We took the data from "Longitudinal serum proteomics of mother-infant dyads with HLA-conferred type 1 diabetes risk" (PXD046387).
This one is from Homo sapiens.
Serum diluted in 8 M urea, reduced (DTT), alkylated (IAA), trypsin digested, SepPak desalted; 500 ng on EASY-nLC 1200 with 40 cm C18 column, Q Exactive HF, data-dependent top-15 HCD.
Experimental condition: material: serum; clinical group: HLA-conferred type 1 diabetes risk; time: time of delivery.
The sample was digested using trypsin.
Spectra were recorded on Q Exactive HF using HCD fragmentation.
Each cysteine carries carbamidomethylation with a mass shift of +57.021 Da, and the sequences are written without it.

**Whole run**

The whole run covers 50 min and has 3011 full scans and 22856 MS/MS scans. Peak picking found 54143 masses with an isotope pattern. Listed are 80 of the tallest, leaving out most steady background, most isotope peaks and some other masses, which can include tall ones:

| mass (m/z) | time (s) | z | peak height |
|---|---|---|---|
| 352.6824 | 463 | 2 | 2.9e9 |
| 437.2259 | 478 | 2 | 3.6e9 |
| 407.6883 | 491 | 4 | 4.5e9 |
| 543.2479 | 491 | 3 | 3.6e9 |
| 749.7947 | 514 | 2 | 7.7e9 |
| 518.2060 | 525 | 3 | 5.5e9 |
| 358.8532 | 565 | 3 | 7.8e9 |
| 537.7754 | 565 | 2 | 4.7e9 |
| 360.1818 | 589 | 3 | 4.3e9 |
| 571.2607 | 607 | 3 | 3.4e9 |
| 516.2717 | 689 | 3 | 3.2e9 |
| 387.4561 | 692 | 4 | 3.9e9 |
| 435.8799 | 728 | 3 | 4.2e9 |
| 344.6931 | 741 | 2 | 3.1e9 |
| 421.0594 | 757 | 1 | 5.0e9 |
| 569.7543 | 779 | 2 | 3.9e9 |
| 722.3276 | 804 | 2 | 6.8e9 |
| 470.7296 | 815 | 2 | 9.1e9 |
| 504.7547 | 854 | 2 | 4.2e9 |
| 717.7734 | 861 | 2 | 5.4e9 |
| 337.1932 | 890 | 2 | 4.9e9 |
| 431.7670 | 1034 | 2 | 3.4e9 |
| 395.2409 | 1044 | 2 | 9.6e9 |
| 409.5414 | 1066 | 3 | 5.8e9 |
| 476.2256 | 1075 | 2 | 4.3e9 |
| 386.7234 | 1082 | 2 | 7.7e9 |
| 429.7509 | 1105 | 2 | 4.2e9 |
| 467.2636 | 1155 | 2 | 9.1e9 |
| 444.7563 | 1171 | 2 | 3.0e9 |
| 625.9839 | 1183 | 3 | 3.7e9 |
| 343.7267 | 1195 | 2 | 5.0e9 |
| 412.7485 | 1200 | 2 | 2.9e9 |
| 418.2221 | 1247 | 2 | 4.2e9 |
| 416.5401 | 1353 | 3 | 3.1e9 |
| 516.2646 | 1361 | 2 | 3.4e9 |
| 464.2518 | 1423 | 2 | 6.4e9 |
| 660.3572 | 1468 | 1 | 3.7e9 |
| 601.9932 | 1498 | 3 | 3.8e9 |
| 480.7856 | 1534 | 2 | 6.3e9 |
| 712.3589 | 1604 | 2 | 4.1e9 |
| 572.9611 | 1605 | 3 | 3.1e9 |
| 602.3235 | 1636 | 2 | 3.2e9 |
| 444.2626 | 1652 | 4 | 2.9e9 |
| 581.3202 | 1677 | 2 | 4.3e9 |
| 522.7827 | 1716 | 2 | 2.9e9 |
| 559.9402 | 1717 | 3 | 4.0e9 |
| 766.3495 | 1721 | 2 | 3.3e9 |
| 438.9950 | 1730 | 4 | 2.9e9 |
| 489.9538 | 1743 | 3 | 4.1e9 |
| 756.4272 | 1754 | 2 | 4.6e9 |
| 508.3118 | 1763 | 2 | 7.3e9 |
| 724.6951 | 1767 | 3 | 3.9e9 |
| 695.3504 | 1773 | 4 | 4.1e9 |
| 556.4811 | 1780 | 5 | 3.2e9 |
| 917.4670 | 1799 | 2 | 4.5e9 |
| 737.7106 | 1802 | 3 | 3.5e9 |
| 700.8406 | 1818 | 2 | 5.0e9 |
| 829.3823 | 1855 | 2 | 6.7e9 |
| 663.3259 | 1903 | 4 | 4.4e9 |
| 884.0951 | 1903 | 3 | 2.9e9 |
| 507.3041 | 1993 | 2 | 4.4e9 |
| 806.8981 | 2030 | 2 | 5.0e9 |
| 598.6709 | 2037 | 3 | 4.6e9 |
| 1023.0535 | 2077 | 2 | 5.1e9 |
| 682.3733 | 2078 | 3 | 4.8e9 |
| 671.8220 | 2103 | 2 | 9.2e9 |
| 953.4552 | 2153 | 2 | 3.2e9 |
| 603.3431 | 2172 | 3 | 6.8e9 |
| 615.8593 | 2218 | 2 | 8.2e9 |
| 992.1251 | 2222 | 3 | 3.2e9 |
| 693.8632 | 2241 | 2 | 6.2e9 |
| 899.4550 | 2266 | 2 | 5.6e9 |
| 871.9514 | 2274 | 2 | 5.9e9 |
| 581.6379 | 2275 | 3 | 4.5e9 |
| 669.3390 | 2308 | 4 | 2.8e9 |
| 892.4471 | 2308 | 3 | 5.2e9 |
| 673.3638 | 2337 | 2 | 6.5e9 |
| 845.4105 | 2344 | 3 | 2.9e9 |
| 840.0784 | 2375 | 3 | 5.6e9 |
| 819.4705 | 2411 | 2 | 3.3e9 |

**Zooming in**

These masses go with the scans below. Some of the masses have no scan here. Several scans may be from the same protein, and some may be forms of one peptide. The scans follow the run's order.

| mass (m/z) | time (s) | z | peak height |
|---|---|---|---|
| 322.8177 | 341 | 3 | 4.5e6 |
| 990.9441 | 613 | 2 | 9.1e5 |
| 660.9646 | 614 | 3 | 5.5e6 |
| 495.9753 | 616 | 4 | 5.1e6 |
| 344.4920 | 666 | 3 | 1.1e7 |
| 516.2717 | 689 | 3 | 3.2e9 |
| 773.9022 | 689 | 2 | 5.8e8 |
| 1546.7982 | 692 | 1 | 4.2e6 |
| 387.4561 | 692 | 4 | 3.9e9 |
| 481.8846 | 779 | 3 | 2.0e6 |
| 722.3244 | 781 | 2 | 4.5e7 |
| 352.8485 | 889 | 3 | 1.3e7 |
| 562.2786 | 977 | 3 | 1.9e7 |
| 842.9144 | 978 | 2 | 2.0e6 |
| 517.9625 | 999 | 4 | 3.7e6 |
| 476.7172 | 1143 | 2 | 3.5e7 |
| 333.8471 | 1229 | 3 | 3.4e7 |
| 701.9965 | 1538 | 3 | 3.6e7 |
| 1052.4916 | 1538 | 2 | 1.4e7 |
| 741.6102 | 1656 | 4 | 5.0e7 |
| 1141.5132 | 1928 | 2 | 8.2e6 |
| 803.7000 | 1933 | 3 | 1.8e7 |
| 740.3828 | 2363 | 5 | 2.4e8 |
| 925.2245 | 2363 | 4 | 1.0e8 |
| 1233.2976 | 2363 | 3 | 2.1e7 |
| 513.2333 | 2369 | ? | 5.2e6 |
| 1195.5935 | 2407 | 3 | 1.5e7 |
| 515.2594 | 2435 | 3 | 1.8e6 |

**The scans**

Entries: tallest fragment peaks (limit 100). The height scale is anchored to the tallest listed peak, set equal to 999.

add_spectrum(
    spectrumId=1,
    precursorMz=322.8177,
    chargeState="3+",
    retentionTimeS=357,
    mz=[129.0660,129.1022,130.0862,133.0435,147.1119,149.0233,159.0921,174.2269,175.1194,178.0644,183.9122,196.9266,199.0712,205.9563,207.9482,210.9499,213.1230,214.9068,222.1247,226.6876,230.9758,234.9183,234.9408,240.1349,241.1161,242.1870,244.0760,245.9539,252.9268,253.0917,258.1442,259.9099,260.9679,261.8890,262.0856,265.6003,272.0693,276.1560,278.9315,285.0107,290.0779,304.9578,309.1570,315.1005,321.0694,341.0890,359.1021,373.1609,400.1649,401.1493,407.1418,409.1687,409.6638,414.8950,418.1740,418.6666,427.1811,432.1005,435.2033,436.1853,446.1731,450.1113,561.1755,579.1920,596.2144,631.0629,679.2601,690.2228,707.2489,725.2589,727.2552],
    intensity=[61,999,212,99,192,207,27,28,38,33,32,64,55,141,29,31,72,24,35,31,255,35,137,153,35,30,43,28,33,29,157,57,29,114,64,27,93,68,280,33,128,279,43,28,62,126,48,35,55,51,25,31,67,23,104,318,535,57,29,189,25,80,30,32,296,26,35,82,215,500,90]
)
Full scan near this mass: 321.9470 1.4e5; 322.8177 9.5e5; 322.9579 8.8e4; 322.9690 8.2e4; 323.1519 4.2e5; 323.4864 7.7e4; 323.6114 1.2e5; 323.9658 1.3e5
Plausible peptides:
1. LKECCEK | tentative
2. IKECCEK | tentative
I/L variants: identical fragment masses.
Source protein: Albumin (ALB, P02768) (or a close relative)
Fragment annotation, assuming the first: y1 147.1119 | y2 276.1560 | y3 436.1853 | y4 596.2144 | y5 725.2589 | y6++ 427.1811 | b2 242.1870 | y1-H2O 129.1022 | y1-NH3 130.0862 | y2-H2O 258.1442 | y3-H2O 418.1740 | y4-NH3 579.1920 | y5-H2O 707.2489 | y6-NH3++ 418.6666 | internal ECC-H2O 432.1005 | internal ECC 450.1113 | imm. C(cam) 133.0435

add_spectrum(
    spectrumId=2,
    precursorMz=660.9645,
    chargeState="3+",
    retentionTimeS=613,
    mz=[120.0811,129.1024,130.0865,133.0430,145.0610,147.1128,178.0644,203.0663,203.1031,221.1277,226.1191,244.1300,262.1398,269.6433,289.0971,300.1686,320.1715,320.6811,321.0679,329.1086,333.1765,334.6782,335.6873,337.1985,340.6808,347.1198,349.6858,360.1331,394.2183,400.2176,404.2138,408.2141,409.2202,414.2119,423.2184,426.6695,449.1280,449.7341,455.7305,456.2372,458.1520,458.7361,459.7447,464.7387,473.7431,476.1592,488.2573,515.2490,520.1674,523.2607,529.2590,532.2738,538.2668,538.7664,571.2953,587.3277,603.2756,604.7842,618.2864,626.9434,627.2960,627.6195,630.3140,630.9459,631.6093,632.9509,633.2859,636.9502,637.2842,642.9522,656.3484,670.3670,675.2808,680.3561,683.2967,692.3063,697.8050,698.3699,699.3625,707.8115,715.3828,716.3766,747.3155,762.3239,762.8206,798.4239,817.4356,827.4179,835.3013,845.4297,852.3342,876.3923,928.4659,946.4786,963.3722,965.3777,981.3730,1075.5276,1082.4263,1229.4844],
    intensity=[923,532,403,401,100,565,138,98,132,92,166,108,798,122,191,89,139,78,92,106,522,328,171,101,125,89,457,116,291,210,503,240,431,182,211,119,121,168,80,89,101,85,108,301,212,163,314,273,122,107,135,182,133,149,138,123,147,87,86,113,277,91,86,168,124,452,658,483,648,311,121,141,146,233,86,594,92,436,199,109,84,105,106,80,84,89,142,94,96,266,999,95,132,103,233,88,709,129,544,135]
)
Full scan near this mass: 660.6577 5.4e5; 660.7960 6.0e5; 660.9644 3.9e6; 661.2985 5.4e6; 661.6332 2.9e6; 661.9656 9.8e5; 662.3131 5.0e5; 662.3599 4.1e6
Plausible peptides:
1. RYK[+162.0528]AAFTECCQAADK | good
Source protein: Albumin (ALB, P02768)
Fragment annotation: y1 147.1128 | y2 262.1398 | y3 333.1765 | y4 404.2138 | y5 532.2738 | y6 692.3063 | y7 852.3342 | y7++ 426.6695 | y8 981.3730 | y9 1082.4263 | y10 1229.4844 | b2 320.1715 | y1-H2O 129.1024 | y1-NH3 130.0865 | y2-H2O 244.1300 | y5-NH3 515.2490 | y6-NH3 675.2808 | y7-NH3 835.3013 | y8-H2O 963.3722 | internal CQA 360.1331 | internal CCQ 449.1280 | internal CCQA 520.1674 | imm. F 120.0811 | imm. C(cam) 133.0430

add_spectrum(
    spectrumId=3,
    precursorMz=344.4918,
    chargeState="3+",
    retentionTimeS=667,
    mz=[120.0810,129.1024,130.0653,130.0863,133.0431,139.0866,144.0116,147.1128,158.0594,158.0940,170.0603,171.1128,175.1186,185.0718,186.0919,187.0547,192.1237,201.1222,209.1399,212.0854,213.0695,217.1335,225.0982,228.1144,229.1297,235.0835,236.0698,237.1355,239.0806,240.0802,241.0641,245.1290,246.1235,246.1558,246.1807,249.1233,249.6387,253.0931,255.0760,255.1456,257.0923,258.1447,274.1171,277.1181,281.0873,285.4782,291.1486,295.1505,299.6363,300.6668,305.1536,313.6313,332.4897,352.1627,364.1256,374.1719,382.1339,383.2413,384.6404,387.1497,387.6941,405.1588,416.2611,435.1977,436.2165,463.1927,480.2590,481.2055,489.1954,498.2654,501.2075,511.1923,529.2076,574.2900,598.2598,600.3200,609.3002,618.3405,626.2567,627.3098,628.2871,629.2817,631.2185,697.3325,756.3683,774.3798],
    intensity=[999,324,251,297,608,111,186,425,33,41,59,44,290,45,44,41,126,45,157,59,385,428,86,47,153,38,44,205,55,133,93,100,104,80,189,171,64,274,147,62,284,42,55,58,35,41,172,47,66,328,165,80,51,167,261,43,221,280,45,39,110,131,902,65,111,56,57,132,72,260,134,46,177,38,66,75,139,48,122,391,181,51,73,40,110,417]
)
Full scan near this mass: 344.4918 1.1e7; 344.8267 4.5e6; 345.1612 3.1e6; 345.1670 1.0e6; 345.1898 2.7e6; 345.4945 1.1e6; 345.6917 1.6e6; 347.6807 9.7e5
Plausible peptides:
1. CPFEDHVK | firm
Source protein: Albumin (ALB, P02768)
Fragment annotation: y1 147.1128 | y2 246.1807 | y3 383.2413 | y3++ 192.1237 | y4 498.2654 | y4++ 249.6387 | y5 627.3098 | y6 774.3798 | y6++ 387.6941 | y7++ 436.2165 | y7+++ 291.1486 | b3 405.1588 | y1-H2O 129.1024 | y1-NH3 130.0863 | y4-H2O 480.2590 | y5-H2O 609.3002 | y5-H2O++ 305.1536 | y6-H2O 756.3683 | b2-H2O 240.0802 | b3-H2O 387.1497 | b5-H2O 631.2185 | b6-H2O++ 384.6404 | a1 133.0431 | internal DHV 352.1627 | internal EDH-H2O 364.1256 | internal PFE 374.1719 | internal EDH 382.1339 | internal EDHV 481.2055 | internal PFED 489.1954 | internal FEDH 529.2076 | internal PFEDH 626.2567 | imm. F 120.0810

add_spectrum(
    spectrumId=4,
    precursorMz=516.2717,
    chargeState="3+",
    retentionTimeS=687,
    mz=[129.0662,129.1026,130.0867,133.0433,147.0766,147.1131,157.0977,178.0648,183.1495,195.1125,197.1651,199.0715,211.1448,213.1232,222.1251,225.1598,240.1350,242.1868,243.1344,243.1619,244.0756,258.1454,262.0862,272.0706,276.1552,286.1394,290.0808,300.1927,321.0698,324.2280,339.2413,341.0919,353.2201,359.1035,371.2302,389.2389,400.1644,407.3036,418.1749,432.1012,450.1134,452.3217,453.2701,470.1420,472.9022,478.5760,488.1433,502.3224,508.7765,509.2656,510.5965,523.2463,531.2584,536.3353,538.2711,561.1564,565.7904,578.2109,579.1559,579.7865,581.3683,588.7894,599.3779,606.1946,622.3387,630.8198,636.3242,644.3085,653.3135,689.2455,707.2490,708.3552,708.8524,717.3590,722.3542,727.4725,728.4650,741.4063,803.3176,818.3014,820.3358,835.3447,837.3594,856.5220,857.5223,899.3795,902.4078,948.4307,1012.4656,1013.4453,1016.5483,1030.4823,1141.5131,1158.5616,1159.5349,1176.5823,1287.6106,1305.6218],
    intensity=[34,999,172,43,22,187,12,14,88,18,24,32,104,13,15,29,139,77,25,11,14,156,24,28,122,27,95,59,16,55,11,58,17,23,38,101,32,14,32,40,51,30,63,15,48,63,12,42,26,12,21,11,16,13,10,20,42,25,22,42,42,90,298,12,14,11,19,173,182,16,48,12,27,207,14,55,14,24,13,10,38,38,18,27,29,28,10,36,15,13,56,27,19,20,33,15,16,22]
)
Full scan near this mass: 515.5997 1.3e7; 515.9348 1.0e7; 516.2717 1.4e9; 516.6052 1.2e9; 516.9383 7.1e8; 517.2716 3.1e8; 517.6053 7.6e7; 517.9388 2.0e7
Plausible peptides:
1. LKECCEKPLLEK | firm
Source protein: Albumin (ALB, P02768)
Fragment annotation: y1 147.1131 | y2 276.1552 | y3 389.2389 | y4 502.3224 | y5 599.3779 | y5++ 300.1927 | y6 727.4725 | y7 856.5220 | y8 1016.5483 | y8++ 508.7765 | y9 1176.5823 | y9++ 588.7894 | y10 1305.6218 | y10++ 653.3135 | y11++ 717.3590 | y11+++ 478.5760 | b2 242.1868 | b3 371.2302 | b4 531.2584 | b6 820.3358 | b7 948.4307 | b8++ 523.2463 | b9 1158.5616 | b9++ 579.7865 | b10++ 636.3242 | y1-H2O 129.1026 | y1-NH3 130.0867 | y2-H2O 258.1454 | y5-H2O 581.3683 | y10-H2O 1287.6106 | y10-H2O++ 644.3085 | y11-H2O++ 708.3552 | y11-NH3++ 708.8524 | b2-NH3 225.1598 | b3-H2O 353.2201 | b6-NH3 803.3176 | prec-NH3+++ 510.5965 | internal PL-CO 183.1495 | internal PL 211.1448 | internal LE 243.1344 | internal EC-CO 262.0862 | internal EC-H2O 272.0706 | internal EC 290.0808 | internal CC 321.0698 | internal PLL 324.2280 | internal KPL 339.2413 | internal KEC-H2O 400.1644 | internal KEC 418.1749 | internal ECC-H2O 432.1012 | internal ECC 450.1134 | internal KPLL 452.3217 | internal PLLE 453.2701 | internal KECC 578.2109 | internal ECCE 579.1559 | imm. C(cam) 133.0433 | y7 13C 857.5223

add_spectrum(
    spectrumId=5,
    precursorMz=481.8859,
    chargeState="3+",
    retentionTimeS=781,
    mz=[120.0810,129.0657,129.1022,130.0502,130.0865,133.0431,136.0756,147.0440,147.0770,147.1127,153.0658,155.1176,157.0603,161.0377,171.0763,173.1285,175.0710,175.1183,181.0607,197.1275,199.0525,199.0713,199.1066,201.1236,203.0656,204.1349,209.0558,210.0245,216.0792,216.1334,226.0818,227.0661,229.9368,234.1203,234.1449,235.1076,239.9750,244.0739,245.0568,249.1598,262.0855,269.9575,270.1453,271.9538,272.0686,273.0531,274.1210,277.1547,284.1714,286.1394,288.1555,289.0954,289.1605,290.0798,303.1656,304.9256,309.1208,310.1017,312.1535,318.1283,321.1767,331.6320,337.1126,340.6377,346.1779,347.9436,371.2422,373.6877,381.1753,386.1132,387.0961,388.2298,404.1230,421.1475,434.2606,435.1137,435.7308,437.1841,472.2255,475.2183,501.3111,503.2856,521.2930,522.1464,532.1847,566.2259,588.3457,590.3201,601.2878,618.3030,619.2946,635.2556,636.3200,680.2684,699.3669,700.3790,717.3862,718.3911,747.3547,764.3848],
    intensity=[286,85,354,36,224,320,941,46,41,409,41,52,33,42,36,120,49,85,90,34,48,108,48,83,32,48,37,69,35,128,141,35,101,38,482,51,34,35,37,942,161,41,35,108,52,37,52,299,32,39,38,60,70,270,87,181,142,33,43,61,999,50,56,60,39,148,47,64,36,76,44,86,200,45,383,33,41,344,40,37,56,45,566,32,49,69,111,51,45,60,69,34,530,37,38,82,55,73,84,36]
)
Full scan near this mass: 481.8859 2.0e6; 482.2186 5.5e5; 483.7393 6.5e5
Plausible peptides:
1. YICENQDSISSK | firm
Source protein: Albumin (ALB, P02768)
Fragment annotation: y1 147.1127 | y2 234.1449 | y3 321.1767 | y4 434.2606 | y5 521.2930 | y6 636.3200 | y7 764.3848 | b2 277.1547 | b3 437.1841 | b4 566.2259 | b5 680.2684 | y1-H2O 129.1022 | y1-NH3 130.0865 | y2-H2O 216.1334 | y3-H2O 303.1656 | y5-H2O 503.2856 | y6-H2O 618.3030 | y6-NH3 619.2946 | y7-NH3 747.3547 | y7-H2O++ 373.6877 | a2 249.1598 | internal SS-CO 147.0770 | internal SS-H2O 157.0603 | internal SI-CO 173.1285 | internal SS 175.0710 | internal SI 201.1236 | internal DS 203.0656 | internal CE-CO 262.0855 | internal SIS-H2O 270.1453 | internal CE-H2O 272.0686 | internal IC 274.1210 | internal SIS 288.1555 | internal CE 290.0798 | internal CEN-H2O 386.1132 | internal CEN 404.1230 | internal CENQ 532.1847 | imm. C(cam) 133.0431 | imm. Y 136.0756

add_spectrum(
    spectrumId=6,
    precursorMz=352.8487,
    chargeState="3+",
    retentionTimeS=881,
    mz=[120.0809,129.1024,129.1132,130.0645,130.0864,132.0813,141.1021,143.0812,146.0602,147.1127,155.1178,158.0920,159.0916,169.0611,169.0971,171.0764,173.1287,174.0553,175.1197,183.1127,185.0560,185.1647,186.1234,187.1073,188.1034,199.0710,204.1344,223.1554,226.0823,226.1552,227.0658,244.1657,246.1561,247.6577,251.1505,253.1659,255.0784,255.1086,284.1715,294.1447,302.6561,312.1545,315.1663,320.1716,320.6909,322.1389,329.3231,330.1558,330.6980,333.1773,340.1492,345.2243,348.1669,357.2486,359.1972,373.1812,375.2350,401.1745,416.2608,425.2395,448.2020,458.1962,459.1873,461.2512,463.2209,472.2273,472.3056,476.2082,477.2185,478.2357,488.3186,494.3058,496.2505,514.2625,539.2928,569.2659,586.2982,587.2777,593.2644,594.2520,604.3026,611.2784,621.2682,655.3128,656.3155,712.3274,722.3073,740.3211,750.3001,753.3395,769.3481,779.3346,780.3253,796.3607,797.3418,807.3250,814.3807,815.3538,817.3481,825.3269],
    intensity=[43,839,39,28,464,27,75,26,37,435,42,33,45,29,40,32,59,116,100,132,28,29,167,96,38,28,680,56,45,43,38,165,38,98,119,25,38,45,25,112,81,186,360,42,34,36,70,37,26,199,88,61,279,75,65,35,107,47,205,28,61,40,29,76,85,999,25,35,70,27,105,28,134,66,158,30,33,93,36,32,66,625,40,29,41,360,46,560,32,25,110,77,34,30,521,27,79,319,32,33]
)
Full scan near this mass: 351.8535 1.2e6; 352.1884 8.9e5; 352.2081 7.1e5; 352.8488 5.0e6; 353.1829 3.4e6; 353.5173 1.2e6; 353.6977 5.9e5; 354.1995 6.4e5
Plausible peptides:
1. LD[-18.0106]ELRDEGK | fair
2. LDE[-18.0106]LRDEGK | speculative
The site of the modification is ambiguous.
Source protein: Albumin (ALB, P02768)
Fragment annotation, assuming the first: y1 147.1127 | y2 204.1344 | y3 333.1773 | y4 448.2020 | y5 604.3026 | y5++ 302.6561 | y6++ 359.1972 | y8++ 472.2273 | b3 340.1492 | y1-H2O 129.1024 | y1-NH3 130.0864 | y2-H2O 186.1234 | y2-NH3 187.1073 | y3-H2O 315.1663 | y5-H2O 586.2982 | y5-NH3 587.2777 | y5-NH3++ 294.1447 | y8-H2O++ 463.2209 | b3-H2O 322.1389 | a2 183.1127 | a3 312.1545 | internal RDE 401.1745 | internal RDEG 458.1962 | internal D[-18.0106]ELR 496.2505 | internal ELRD 514.2625 | imm. R 129.1132

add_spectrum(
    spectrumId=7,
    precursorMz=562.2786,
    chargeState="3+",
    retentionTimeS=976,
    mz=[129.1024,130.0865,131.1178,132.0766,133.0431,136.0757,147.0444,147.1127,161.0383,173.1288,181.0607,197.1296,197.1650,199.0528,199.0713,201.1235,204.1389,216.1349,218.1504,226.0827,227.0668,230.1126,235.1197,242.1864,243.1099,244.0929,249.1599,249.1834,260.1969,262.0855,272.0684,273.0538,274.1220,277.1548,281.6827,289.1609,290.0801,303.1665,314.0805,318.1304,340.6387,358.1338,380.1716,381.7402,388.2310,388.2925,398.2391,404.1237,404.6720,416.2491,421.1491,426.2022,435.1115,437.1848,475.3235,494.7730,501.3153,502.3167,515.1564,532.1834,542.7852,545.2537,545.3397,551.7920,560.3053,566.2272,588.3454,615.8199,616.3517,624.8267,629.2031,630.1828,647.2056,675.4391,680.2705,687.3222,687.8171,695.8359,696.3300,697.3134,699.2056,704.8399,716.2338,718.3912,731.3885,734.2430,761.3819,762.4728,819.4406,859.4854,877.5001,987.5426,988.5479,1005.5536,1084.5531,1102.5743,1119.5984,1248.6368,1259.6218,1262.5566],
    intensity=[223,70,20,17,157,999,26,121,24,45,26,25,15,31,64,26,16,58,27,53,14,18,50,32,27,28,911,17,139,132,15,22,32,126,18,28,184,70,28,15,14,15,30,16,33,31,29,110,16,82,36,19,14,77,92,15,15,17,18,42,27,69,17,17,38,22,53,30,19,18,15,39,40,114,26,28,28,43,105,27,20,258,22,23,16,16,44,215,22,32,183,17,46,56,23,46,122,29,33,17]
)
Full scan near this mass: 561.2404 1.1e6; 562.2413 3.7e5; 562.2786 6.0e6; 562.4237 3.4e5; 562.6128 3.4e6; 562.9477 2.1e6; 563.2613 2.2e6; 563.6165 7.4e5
Against scan 5, this peptide measures about 241.18 Da heavier. Shared peaks include scan 5's b2, b3, b4, b5 and y1. Moved by the same mass: that scan's y2 to 475.3235 (y4 here), y4 to 675.4391 (y6 here), y5 to 762.4728 (y7 here), y6 to 877.5001 (y8 here), y7 to 1005.5536 (y9 here).
Plausible peptides:
1. YICENQDSISSKLK | firm
Source protein: Albumin (ALB, P02768)
Fragment annotation: y1 147.1127 | y2 260.1969 | y3 388.2925 | y4 475.3235 | y5++ 281.6827 | y6 675.4391 | y7 762.4728 | y7++ 381.7402 | y8 877.5001 | y9 1005.5536 | y10 1119.5984 | y10++ 560.3053 | y11 1248.6368 | y11++ 624.8267 | y12++ 704.8399 | y13++ 761.3819 | b2 277.1548 | b3 437.1848 | b4 566.2272 | b5 680.2705 | y1-H2O 129.1024 | y1-NH3 130.0865 | y2-H2O 242.1864 | y8-H2O 859.4854 | y9-H2O 987.5426 | y9-NH3++ 494.7730 | y10-NH3 1102.5743 | y10-NH3++ 551.7920 | y11-H2O++ 615.8199 | y12-H2O++ 695.8359 | y12-NH3++ 696.3300 | a2 249.1599 | internal SI-CO 173.1288 | internal SI 201.1235 | internal SK 216.1349 | internal EN-H2O 226.0827 | internal NQ 243.1099 | internal EN 244.0929 | internal CE-CO 262.0855 | internal CE-H2O 272.0684 | internal IC 274.1220 | internal CE 290.0801 | internal SSK 303.1665 | internal NQD 358.1338 | internal CEN 404.1237 | internal ISSK 416.2491 | internal CENQ 532.1834 | imm. C(cam) 133.0431 | imm. Y 136.0757

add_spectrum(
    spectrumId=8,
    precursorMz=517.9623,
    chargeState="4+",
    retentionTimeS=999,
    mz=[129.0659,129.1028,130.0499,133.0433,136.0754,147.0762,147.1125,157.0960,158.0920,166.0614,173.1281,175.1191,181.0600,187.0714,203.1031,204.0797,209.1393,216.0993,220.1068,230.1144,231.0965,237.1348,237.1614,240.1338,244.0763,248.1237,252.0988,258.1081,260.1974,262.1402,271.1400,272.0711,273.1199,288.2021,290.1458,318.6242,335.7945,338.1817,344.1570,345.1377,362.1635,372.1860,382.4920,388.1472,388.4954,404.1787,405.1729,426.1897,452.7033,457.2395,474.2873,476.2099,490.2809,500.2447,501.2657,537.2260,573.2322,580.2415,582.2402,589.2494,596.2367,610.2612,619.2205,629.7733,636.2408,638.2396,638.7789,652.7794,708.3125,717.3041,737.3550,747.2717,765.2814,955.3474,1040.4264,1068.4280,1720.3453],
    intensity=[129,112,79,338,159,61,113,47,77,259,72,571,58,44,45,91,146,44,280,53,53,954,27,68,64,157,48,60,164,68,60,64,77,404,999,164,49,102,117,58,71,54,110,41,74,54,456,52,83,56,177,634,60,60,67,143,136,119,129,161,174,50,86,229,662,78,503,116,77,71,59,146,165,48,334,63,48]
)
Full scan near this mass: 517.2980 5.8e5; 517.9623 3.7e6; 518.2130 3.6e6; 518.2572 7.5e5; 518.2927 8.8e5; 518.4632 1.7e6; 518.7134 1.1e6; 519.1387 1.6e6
Plausible peptides:
1. VHTECCHGD[-18.0106]LLECADDR | tentative
2. VHTE[-18.0106]CCHGDLLECADDR | speculative
The site of the modification is ambiguous.
Source protein: Albumin (ALB, P02768)
Fragment annotation, assuming the first: y1 175.1191 | y2 290.1458 | y3 405.1729 | y4 476.2099 | y5 636.2408 | y5++ 318.6242 | y6 765.2814 | b2 237.1348 | b3 338.1817 | b10++ 596.2367 | b11++ 652.7794 | b12++ 717.3041 | y1-NH3 158.0920 | y2-NH3 273.1199 | y3-NH3 388.1472 | y5-NH3 619.2205 | y6-H2O 747.2717 | a2 209.1393 | internal AD 187.0714 | internal TE-CO 203.1031 | internal TE 231.0965 | imm. C(cam) 133.0433

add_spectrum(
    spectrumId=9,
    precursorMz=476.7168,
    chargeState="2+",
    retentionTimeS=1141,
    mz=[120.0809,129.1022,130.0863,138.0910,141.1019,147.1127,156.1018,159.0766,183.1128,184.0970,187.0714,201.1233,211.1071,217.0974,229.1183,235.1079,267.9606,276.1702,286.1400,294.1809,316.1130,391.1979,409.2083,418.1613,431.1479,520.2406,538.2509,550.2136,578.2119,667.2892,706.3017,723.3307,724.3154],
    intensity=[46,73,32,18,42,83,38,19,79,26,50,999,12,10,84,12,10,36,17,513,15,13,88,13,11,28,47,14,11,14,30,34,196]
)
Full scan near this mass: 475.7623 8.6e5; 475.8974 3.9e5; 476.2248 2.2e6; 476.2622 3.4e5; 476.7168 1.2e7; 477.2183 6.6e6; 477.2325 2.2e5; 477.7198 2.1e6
Plausible peptides:
1. DLGEEN[+0.9840]FK | firm
Source protein: Albumin (ALB, P02768)
Fragment annotation: y1 147.1127 | y2 294.1809 | y3 409.2083 | y4 538.2509 | y5 667.2892 | y6 724.3154 | b2 229.1183 | b3 286.1400 | y1-H2O 129.1022 | y1-NH3 130.0863 | y2-H2O 276.1702 | y3-H2O 391.1979 | y4-H2O 520.2406 | y6-H2O 706.3017 | b2-H2O 211.1071 | a2 201.1233 | internal GE-CO 159.0766 | internal GE 187.0714 | internal GEE 316.1130 | imm. F 120.0809

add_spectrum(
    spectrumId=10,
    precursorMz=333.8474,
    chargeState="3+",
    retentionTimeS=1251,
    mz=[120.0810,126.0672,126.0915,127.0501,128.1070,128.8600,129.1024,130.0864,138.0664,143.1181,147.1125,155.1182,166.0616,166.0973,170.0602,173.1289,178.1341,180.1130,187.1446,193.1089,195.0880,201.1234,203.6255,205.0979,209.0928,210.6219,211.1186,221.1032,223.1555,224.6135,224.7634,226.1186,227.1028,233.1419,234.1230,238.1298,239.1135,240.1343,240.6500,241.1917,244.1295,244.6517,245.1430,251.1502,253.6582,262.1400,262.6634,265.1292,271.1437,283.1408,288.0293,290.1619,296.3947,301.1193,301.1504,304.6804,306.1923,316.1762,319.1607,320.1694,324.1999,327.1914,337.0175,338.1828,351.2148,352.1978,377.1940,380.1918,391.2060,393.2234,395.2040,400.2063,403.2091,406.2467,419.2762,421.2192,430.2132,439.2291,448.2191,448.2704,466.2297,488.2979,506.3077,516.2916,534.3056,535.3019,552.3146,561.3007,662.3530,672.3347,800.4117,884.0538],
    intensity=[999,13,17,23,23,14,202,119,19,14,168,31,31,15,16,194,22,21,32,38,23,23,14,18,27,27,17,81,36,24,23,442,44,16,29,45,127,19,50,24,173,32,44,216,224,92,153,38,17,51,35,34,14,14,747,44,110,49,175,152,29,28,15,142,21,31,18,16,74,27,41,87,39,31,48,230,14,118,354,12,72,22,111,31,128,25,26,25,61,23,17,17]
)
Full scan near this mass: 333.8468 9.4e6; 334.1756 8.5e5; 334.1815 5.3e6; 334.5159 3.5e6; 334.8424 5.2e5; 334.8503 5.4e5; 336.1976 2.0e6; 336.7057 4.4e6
Plausible peptides: unknown

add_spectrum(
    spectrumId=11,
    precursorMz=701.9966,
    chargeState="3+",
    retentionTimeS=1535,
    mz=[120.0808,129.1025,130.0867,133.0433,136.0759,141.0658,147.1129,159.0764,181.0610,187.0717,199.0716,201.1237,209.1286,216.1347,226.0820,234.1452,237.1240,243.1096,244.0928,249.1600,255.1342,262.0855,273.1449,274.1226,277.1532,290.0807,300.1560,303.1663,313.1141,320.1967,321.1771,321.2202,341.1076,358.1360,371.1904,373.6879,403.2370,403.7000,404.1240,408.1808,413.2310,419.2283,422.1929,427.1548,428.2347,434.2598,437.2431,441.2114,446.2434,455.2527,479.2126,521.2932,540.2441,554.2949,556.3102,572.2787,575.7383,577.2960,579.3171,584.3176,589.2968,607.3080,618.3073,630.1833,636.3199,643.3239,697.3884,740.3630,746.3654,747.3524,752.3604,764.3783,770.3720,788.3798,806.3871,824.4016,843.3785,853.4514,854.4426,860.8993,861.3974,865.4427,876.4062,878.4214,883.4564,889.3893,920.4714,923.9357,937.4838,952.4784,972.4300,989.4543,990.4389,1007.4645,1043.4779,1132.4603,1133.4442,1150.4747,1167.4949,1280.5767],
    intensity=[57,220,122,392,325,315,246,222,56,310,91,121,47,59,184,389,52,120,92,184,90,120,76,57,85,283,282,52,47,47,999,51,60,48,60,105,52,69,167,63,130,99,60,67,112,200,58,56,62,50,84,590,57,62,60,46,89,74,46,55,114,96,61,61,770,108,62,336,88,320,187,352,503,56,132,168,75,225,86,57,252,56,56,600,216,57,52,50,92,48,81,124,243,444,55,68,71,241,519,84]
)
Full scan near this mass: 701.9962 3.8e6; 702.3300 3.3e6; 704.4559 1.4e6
Against scan 5, the neutral mass is about 660.33 Da heavier. Shared peaks include that scan's y1, y2, y3, y4, y5, y6 and y7. Shifted by that mass: scan 5's b2 to 937.4838 (b7 here).
Plausible peptides:
1. ADLAK[+162.0528]YICENQDSISSK | good
Source protein: Albumin (ALB, P02768)
Fragment annotation: y1 147.1129 | y2 234.1452 | y3 321.1771 | y4 434.2598 | y5 521.2932 | y6 636.3199 | y7 764.3783 | y8 878.4214 | y9 1007.4645 | y10 1167.4949 | y11 1280.5767 | b2 187.0717 | b3 300.1560 | b4 371.1904 | b6 824.4016 | b7 937.4838 | y1-H2O 129.1025 | y1-NH3 130.0867 | y2-H2O 216.1347 | y3-H2O 303.1663 | y6-H2O 618.3073 | y7-H2O 746.3654 | y7-NH3 747.3524 | y7-H2O++ 373.6879 | y8-NH3 861.3974 | y9-H2O 989.4543 | y9-NH3 990.4389 | y10-NH3 1150.4747 | y10-NH3++ 575.7383 | b5-H2O 643.3239 | b6-H2O 806.3871 | b6-H2O++ 403.7000 | a2 159.0764 | internal SI 201.1237 | internal EN-H2O 226.0820 | internal NQ 243.1096 | internal EN 244.0928 | internal YI-CO 249.1600 | internal CE-CO 262.0855 | internal IC 274.1226 | internal YI 277.1532 | internal CE 290.0807 | internal NQD 358.1360 | internal CEN 404.1240 | imm. C(cam) 133.0433 | imm. Y 136.0759

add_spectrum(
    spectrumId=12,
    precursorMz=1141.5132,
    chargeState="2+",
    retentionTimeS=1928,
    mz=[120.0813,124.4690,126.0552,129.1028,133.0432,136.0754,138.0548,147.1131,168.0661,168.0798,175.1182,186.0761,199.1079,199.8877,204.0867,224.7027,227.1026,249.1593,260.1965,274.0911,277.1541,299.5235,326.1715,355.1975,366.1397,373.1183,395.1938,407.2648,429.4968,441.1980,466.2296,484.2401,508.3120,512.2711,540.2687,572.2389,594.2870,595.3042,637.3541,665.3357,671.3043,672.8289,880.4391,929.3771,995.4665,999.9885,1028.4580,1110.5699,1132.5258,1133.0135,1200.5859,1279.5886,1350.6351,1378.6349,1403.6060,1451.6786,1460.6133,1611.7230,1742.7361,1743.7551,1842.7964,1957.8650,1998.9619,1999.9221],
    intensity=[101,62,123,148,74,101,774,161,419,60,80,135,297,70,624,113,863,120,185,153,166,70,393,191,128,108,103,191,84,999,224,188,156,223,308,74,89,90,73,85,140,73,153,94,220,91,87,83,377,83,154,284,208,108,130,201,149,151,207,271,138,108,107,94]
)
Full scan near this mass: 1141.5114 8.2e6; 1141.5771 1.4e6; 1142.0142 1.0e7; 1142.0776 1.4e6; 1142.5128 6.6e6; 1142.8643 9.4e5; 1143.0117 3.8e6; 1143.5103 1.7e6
Plausible peptides:
1. PEVDVMCTAFHDNEETFLK | firm
Source protein: Albumin (ALB, P02768)
Fragment annotation: y1 147.1131 | y2 260.1965 | y3 407.2648 | y4 508.3120 | y5 637.3541 | y7 880.4391 | y8 995.4665 | y9 1132.5258 | y10 1279.5886 | y11 1350.6351 | y12 1451.6786 | y13 1611.7230 | y14 1742.7361 | y17++ 1028.4580 | b2 227.1026 | b3 326.1715 | b4 441.1980 | b5 540.2687 | b6 671.3043 | y1-H2O 129.1028 | b16-H2O++ 929.3771 | a2 199.1079 | a5 512.2711 | imm. F 120.0813 | imm. C(cam) 133.0432

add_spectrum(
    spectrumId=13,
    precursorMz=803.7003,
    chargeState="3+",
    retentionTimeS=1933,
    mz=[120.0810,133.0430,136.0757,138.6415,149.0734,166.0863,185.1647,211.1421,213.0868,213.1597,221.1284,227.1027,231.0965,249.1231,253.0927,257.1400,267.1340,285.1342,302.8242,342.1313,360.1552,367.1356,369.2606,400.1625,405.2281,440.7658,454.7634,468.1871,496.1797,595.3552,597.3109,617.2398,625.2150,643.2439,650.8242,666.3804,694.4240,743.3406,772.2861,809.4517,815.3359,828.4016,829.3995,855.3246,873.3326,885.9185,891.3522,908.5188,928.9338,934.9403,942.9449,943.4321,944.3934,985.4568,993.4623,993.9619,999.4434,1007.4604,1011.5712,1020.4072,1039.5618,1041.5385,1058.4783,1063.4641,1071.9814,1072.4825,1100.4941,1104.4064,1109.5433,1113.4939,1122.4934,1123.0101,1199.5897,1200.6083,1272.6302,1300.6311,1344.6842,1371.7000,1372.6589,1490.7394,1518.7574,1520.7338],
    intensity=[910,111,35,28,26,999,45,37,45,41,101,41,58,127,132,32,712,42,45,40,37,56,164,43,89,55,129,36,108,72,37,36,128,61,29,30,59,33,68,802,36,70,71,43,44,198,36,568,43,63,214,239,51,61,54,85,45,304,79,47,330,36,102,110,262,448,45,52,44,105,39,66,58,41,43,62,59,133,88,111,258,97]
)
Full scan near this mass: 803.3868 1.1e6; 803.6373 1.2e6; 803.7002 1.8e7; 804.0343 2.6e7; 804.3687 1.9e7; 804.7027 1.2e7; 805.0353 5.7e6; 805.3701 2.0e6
Plausible peptides:
1. LVRPEVDVMCTAFHDNEETF | firm
Source protein: Albumin (ALB, P02768)
Fragment annotation: y1 166.0863 | y2 267.1340 | y7 891.3522 | b2 213.1597 | b3 369.2606 | b5 595.3552 | b6 694.4240 | b7 809.4517 | b7++ 405.2281 | b8 908.5188 | b8++ 454.7634 | b9 1039.5618 | b10 1199.5897 | b11 1300.6311 | b11++ 650.8242 | b14++ 828.4016 | b15++ 885.9185 | b16++ 942.9449 | b17++ 1007.4604 | b18++ 1071.9814 | y2-H2O 249.1231 | y7-H2O 873.3326 | y8-H2O 1020.4072 | b18-NH3++ 1063.4641 | b19-H2O++ 1113.4939 | a2 185.1647 | a9 1011.5712 | internal ET-H2O 213.0868 | internal PE 227.1027 | internal ET 231.0965 | internal HD 253.0927 | internal FH-CO 257.1400 | internal FH 285.1342 | internal HDN 367.1356 | internal FHD 400.1625 | internal HDNE 496.1797 | imm. F 120.0810 | imm. C(cam) 133.0430 | b18++ 13C 1072.4825

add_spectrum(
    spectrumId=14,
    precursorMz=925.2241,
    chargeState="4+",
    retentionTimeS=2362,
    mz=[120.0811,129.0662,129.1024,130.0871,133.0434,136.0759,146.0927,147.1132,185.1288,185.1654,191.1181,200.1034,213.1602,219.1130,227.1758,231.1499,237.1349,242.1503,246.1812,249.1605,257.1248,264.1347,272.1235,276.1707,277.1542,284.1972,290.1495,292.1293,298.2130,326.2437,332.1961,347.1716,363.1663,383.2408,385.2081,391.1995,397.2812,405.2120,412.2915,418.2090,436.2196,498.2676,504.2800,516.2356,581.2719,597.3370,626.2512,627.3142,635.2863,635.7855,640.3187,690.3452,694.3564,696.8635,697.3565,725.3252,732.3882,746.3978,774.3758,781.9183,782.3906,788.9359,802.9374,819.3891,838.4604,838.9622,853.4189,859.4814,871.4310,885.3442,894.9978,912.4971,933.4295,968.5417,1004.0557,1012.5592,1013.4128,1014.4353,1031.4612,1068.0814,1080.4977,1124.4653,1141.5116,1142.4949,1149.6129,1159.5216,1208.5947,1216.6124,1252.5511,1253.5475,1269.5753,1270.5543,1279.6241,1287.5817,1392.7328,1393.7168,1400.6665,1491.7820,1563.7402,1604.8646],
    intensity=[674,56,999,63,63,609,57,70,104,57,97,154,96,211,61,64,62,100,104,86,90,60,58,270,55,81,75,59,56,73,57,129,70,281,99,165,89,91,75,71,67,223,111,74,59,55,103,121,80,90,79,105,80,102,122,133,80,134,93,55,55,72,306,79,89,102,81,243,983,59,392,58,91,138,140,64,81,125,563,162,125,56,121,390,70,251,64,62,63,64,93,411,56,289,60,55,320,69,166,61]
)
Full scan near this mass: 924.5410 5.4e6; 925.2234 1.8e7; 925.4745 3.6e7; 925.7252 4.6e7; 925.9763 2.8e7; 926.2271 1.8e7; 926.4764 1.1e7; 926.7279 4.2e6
Relative to scan 3, this peptide measures about 2666.41 Da heavier. Recurring here: that scan's y1, y2, y3, y4, y5, y6 and y7++.
Plausible peptides:
1. FKDLGEENFKALVLIAFAQYLQQCPFEDHVK | firm
Source protein: Albumin (ALB, P02768)
Fragment annotation: y1 147.1132 | y2 246.1812 | y3 383.2408 | y4 498.2676 | y5 627.3142 | y6 774.3758 | y7 871.4310 | y7++ 436.2196 | y8 1031.4612 | y8++ 516.2356 | y9 1159.5216 | y10 1287.5817 | y11 1400.6665 | y12 1563.7402 | b2 276.1707 | b3 391.1995 | b4 504.2800 | b6 690.3452 | b7 819.3891 | b8 933.4295 | b9 1080.4977 | b10 1208.5947 | b11 1279.6241 | b11++ 640.3187 | b12++ 696.8635 | b13 1491.7820 | b13++ 746.3978 | b14 1604.8646 | b14++ 802.9374 | b15++ 859.4814 | b16++ 894.9978 | b17++ 968.5417 | b18++ 1004.0557 | b19++ 1068.0814 | b20++ 1149.6129 | y1-H2O 129.1024 | y1-NH3 130.0871 | y7-H2O 853.4189 | y8-NH3 1014.4353 | y9-H2O 1141.5116 | y9-NH3 1142.4949 | y10-H2O 1269.5753 | y10-NH3 1270.5543 | y10-H2O++ 635.2863 | y10-NH3++ 635.7855 | internal AL 185.1288 | internal LV-CO 185.1654 | internal AF-CO 191.1181 | internal AQ 200.1034 | internal LV 213.1602 | internal AF 219.1130 | internal LI 227.1758 | internal HV 237.1349 | internal LQ 242.1503 | internal YL-CO 249.1605 | internal QQ 257.1248 | internal QY-CO 264.1347 | internal YL 277.1542 | internal ALV 284.1972 | internal AFA 290.1495 | internal QY 292.1293 | internal LIA 298.2130 | internal LVL 326.2437 | internal IAF 332.1961 | internal FAQ 347.1716 | internal AQY 363.1663 | internal ALVL 397.2812 | internal QYL 405.2120 | internal KALV 412.2915 | internal AFAQ 418.2090 | internal PFEDHV 725.3252 | imm. F 120.0811 | imm. C(cam) 133.0434 | imm. Y 136.0759

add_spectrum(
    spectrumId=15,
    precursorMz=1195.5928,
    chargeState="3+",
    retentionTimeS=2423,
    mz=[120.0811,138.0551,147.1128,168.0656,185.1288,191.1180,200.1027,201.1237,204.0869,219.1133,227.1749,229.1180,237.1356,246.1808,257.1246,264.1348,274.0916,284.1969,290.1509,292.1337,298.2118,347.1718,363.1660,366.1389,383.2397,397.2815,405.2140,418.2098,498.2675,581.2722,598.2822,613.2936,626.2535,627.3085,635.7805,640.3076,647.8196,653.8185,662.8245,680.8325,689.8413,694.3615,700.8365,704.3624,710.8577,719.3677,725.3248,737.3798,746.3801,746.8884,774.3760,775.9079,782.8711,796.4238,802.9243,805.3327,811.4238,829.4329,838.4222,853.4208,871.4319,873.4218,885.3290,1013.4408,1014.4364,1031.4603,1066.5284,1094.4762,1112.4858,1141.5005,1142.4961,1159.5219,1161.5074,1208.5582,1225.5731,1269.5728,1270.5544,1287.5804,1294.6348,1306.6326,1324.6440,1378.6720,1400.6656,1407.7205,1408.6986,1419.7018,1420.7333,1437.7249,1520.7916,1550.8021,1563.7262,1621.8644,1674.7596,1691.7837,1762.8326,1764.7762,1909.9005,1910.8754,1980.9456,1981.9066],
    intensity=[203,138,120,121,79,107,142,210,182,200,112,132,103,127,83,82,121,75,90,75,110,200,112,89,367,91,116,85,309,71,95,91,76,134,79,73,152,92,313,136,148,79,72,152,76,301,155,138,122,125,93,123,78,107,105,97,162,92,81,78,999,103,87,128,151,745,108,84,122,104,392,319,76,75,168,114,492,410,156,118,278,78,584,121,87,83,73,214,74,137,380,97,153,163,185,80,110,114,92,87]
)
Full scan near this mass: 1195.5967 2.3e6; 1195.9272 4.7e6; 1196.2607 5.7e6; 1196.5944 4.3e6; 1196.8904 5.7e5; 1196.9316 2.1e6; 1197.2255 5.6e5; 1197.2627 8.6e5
Relative to scan 14, this peptide measures about 113.11 Da lighter. Shared peaks include that scan's y5, y6, y7, y8, y9, y10, y11 and y12. Moved by the same mass, divided by the ion's charge: that scan's b12++ to 640.3076 (b10++ here), b13 to 1378.6720 (b11 here), b13++ to 689.8413 (b11++ here), b14++ to 746.3801 (b12++ here), b15++ to 802.9243 (b13++ here).
Plausible peptides:
1. DLGEENFK[+162.0528]ALVLIAFAQYLQQCPFEDHVK | good
Source protein: Albumin (ALB, P02768)
Fragment annotation: y1 147.1128 | y2 246.1808 | y3 383.2397 | y4 498.2675 | y5 627.3085 | y6 774.3760 | y7 871.4319 | y8 1031.4603 | y9 1159.5219 | y10 1287.5804 | y11 1400.6656 | y11++ 700.8365 | y12 1563.7262 | y13 1691.7837 | y14 1762.8326 | y15 1909.9005 | y16 1980.9456 | b2 229.1180 | b7 805.3327 | b10++ 640.3076 | b11 1378.6720 | b11++ 689.8413 | b12++ 746.3801 | b13++ 802.9243 | y7-H2O 853.4208 | y8-H2O 1013.4408 | y8-NH3 1014.4364 | y9-H2O 1141.5005 | y9-NH3 1142.4961 | y10-H2O 1269.5728 | y10-NH3 1270.5544 | y10-NH3++ 635.7805 | y13-NH3 1674.7596 | b11-H2O++ 680.8325 | b12-H2O++ 737.3798 | b14-H2O++ 829.4329 | a2 201.1237 | internal AL 185.1288 | internal AF-CO 191.1180 | internal AQ 200.1027 | internal AF 219.1133 | internal LI 227.1749 | internal HV 237.1356 | internal QQ 257.1246 | internal ALV 284.1969 | internal AFA 290.1509 | internal LIA 298.2118 | internal FAQ 347.1718 | internal AQY 363.1660 | internal ALVL 397.2815 | internal QYL 405.2140 | internal AFAQ 418.2098 | internal PFEDH 626.2535 | internal PFEDHV 725.3248 | imm. F 120.0811 | b12++ 13C 746.8884

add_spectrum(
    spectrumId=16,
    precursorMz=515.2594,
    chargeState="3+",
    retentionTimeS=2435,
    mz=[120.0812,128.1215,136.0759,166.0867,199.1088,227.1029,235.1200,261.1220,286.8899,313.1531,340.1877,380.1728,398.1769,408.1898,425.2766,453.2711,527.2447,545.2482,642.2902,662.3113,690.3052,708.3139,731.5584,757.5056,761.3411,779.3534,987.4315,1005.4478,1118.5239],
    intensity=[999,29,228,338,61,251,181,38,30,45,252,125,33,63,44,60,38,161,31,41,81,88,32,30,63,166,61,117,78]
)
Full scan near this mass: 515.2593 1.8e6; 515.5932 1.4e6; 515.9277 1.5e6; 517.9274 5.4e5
Plausible peptides:
1. HPYFYAPELLFF | firm
Source protein: Albumin (ALB, P02768)
Fragment annotation: y1 166.0867 | y2 313.1531 | b2 235.1200 | b3 398.1769 | b4 545.2482 | b5 708.3139 | b6 779.3534 | b8 1005.4478 | b9 1118.5239 | b3-H2O 380.1728 | b4-H2O 527.2447 | b5-H2O 690.3052 | b6-H2O 761.3411 | b8-H2O 987.4315 | internal PE-CO 199.1088 | internal PE 227.1029 | internal PY 261.1220 | internal PEL 340.1877 | internal PYF 408.1898 | internal PELL 453.2711 | internal PYFYA 642.2902 | imm. F 120.0812 | imm. Y 136.0759

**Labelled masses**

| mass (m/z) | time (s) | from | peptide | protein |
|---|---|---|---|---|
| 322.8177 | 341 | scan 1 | LKECCEK (I or L uncertain) | ALB (or a close relative) |
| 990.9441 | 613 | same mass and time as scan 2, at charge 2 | RYK[+162.0528]AAFTECCQAADK | ALB |
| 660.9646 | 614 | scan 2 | RYK[+162.0528]AAFTECCQAADK | ALB |
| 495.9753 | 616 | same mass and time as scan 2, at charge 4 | RYK[+162.0528]AAFTECCQAADK | ALB |
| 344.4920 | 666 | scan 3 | CPFEDHVK | ALB |
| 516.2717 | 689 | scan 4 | LKECCEKPLLEK | ALB |
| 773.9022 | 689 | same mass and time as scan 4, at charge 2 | LKECCEKPLLEK | ALB |
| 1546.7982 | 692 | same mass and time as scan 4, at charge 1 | LKECCEKPLLEK | ALB |
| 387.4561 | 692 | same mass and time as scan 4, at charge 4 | LKECCEKPLLEK | ALB |
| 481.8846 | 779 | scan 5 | YICENQDSISSK | ALB |
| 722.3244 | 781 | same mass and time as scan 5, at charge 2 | YICENQDSISSK | ALB |
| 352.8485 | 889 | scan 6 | LD[-18.0106]ELRDEGK (site uncertain) | ALB |
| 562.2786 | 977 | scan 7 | YICENQDSISSKLK | ALB |
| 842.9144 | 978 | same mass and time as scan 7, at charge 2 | YICENQDSISSKLK | ALB |
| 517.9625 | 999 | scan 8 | VHTECCHGD[-18.0106]LLECADDR (site uncertain) | ALB |
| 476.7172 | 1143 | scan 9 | DLGEEN[+0.9840]FK | ALB |
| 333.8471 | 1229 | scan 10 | unknown | - |
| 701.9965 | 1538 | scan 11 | ADLAK[+162.0528]YICENQDSISSK | ALB |
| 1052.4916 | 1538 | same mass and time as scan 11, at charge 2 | ADLAK[+162.0528]YICENQDSISSK | ALB |
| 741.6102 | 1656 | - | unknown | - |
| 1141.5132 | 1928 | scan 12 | PEVDVMCTAFHDNEETFLK | ALB |
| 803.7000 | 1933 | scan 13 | LVRPEVDVMCTAFHDNEETF | ALB |
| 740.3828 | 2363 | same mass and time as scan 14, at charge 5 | FKDLGEENFKALVLIAFAQYLQQCPFEDHVK | ALB |
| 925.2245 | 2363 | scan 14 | FKDLGEENFKALVLIAFAQYLQQCPFEDHVK | ALB |
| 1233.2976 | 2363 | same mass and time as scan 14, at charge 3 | FKDLGEENFKALVLIAFAQYLQQCPFEDHVK | ALB |
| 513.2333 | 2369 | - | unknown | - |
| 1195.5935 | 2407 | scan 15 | DLGEENFK[+162.0528]ALVLIAFAQYLQQCPFEDHVK | ALB |
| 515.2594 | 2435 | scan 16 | HPYFYAPELLFF | ALB |

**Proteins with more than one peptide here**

- Scans 1, 2, 3, 4, 5, 6, 7, 8, 9, 11, 12, 13, 14, 15 and 16: 15 peptides of Albumin (ALB, P02768). These scans cover residues 35-65, 139-160, 170-181, 184-198, 206-214 and 265-310 of its 609 residues. 1 of the peptides could also come from a close relative.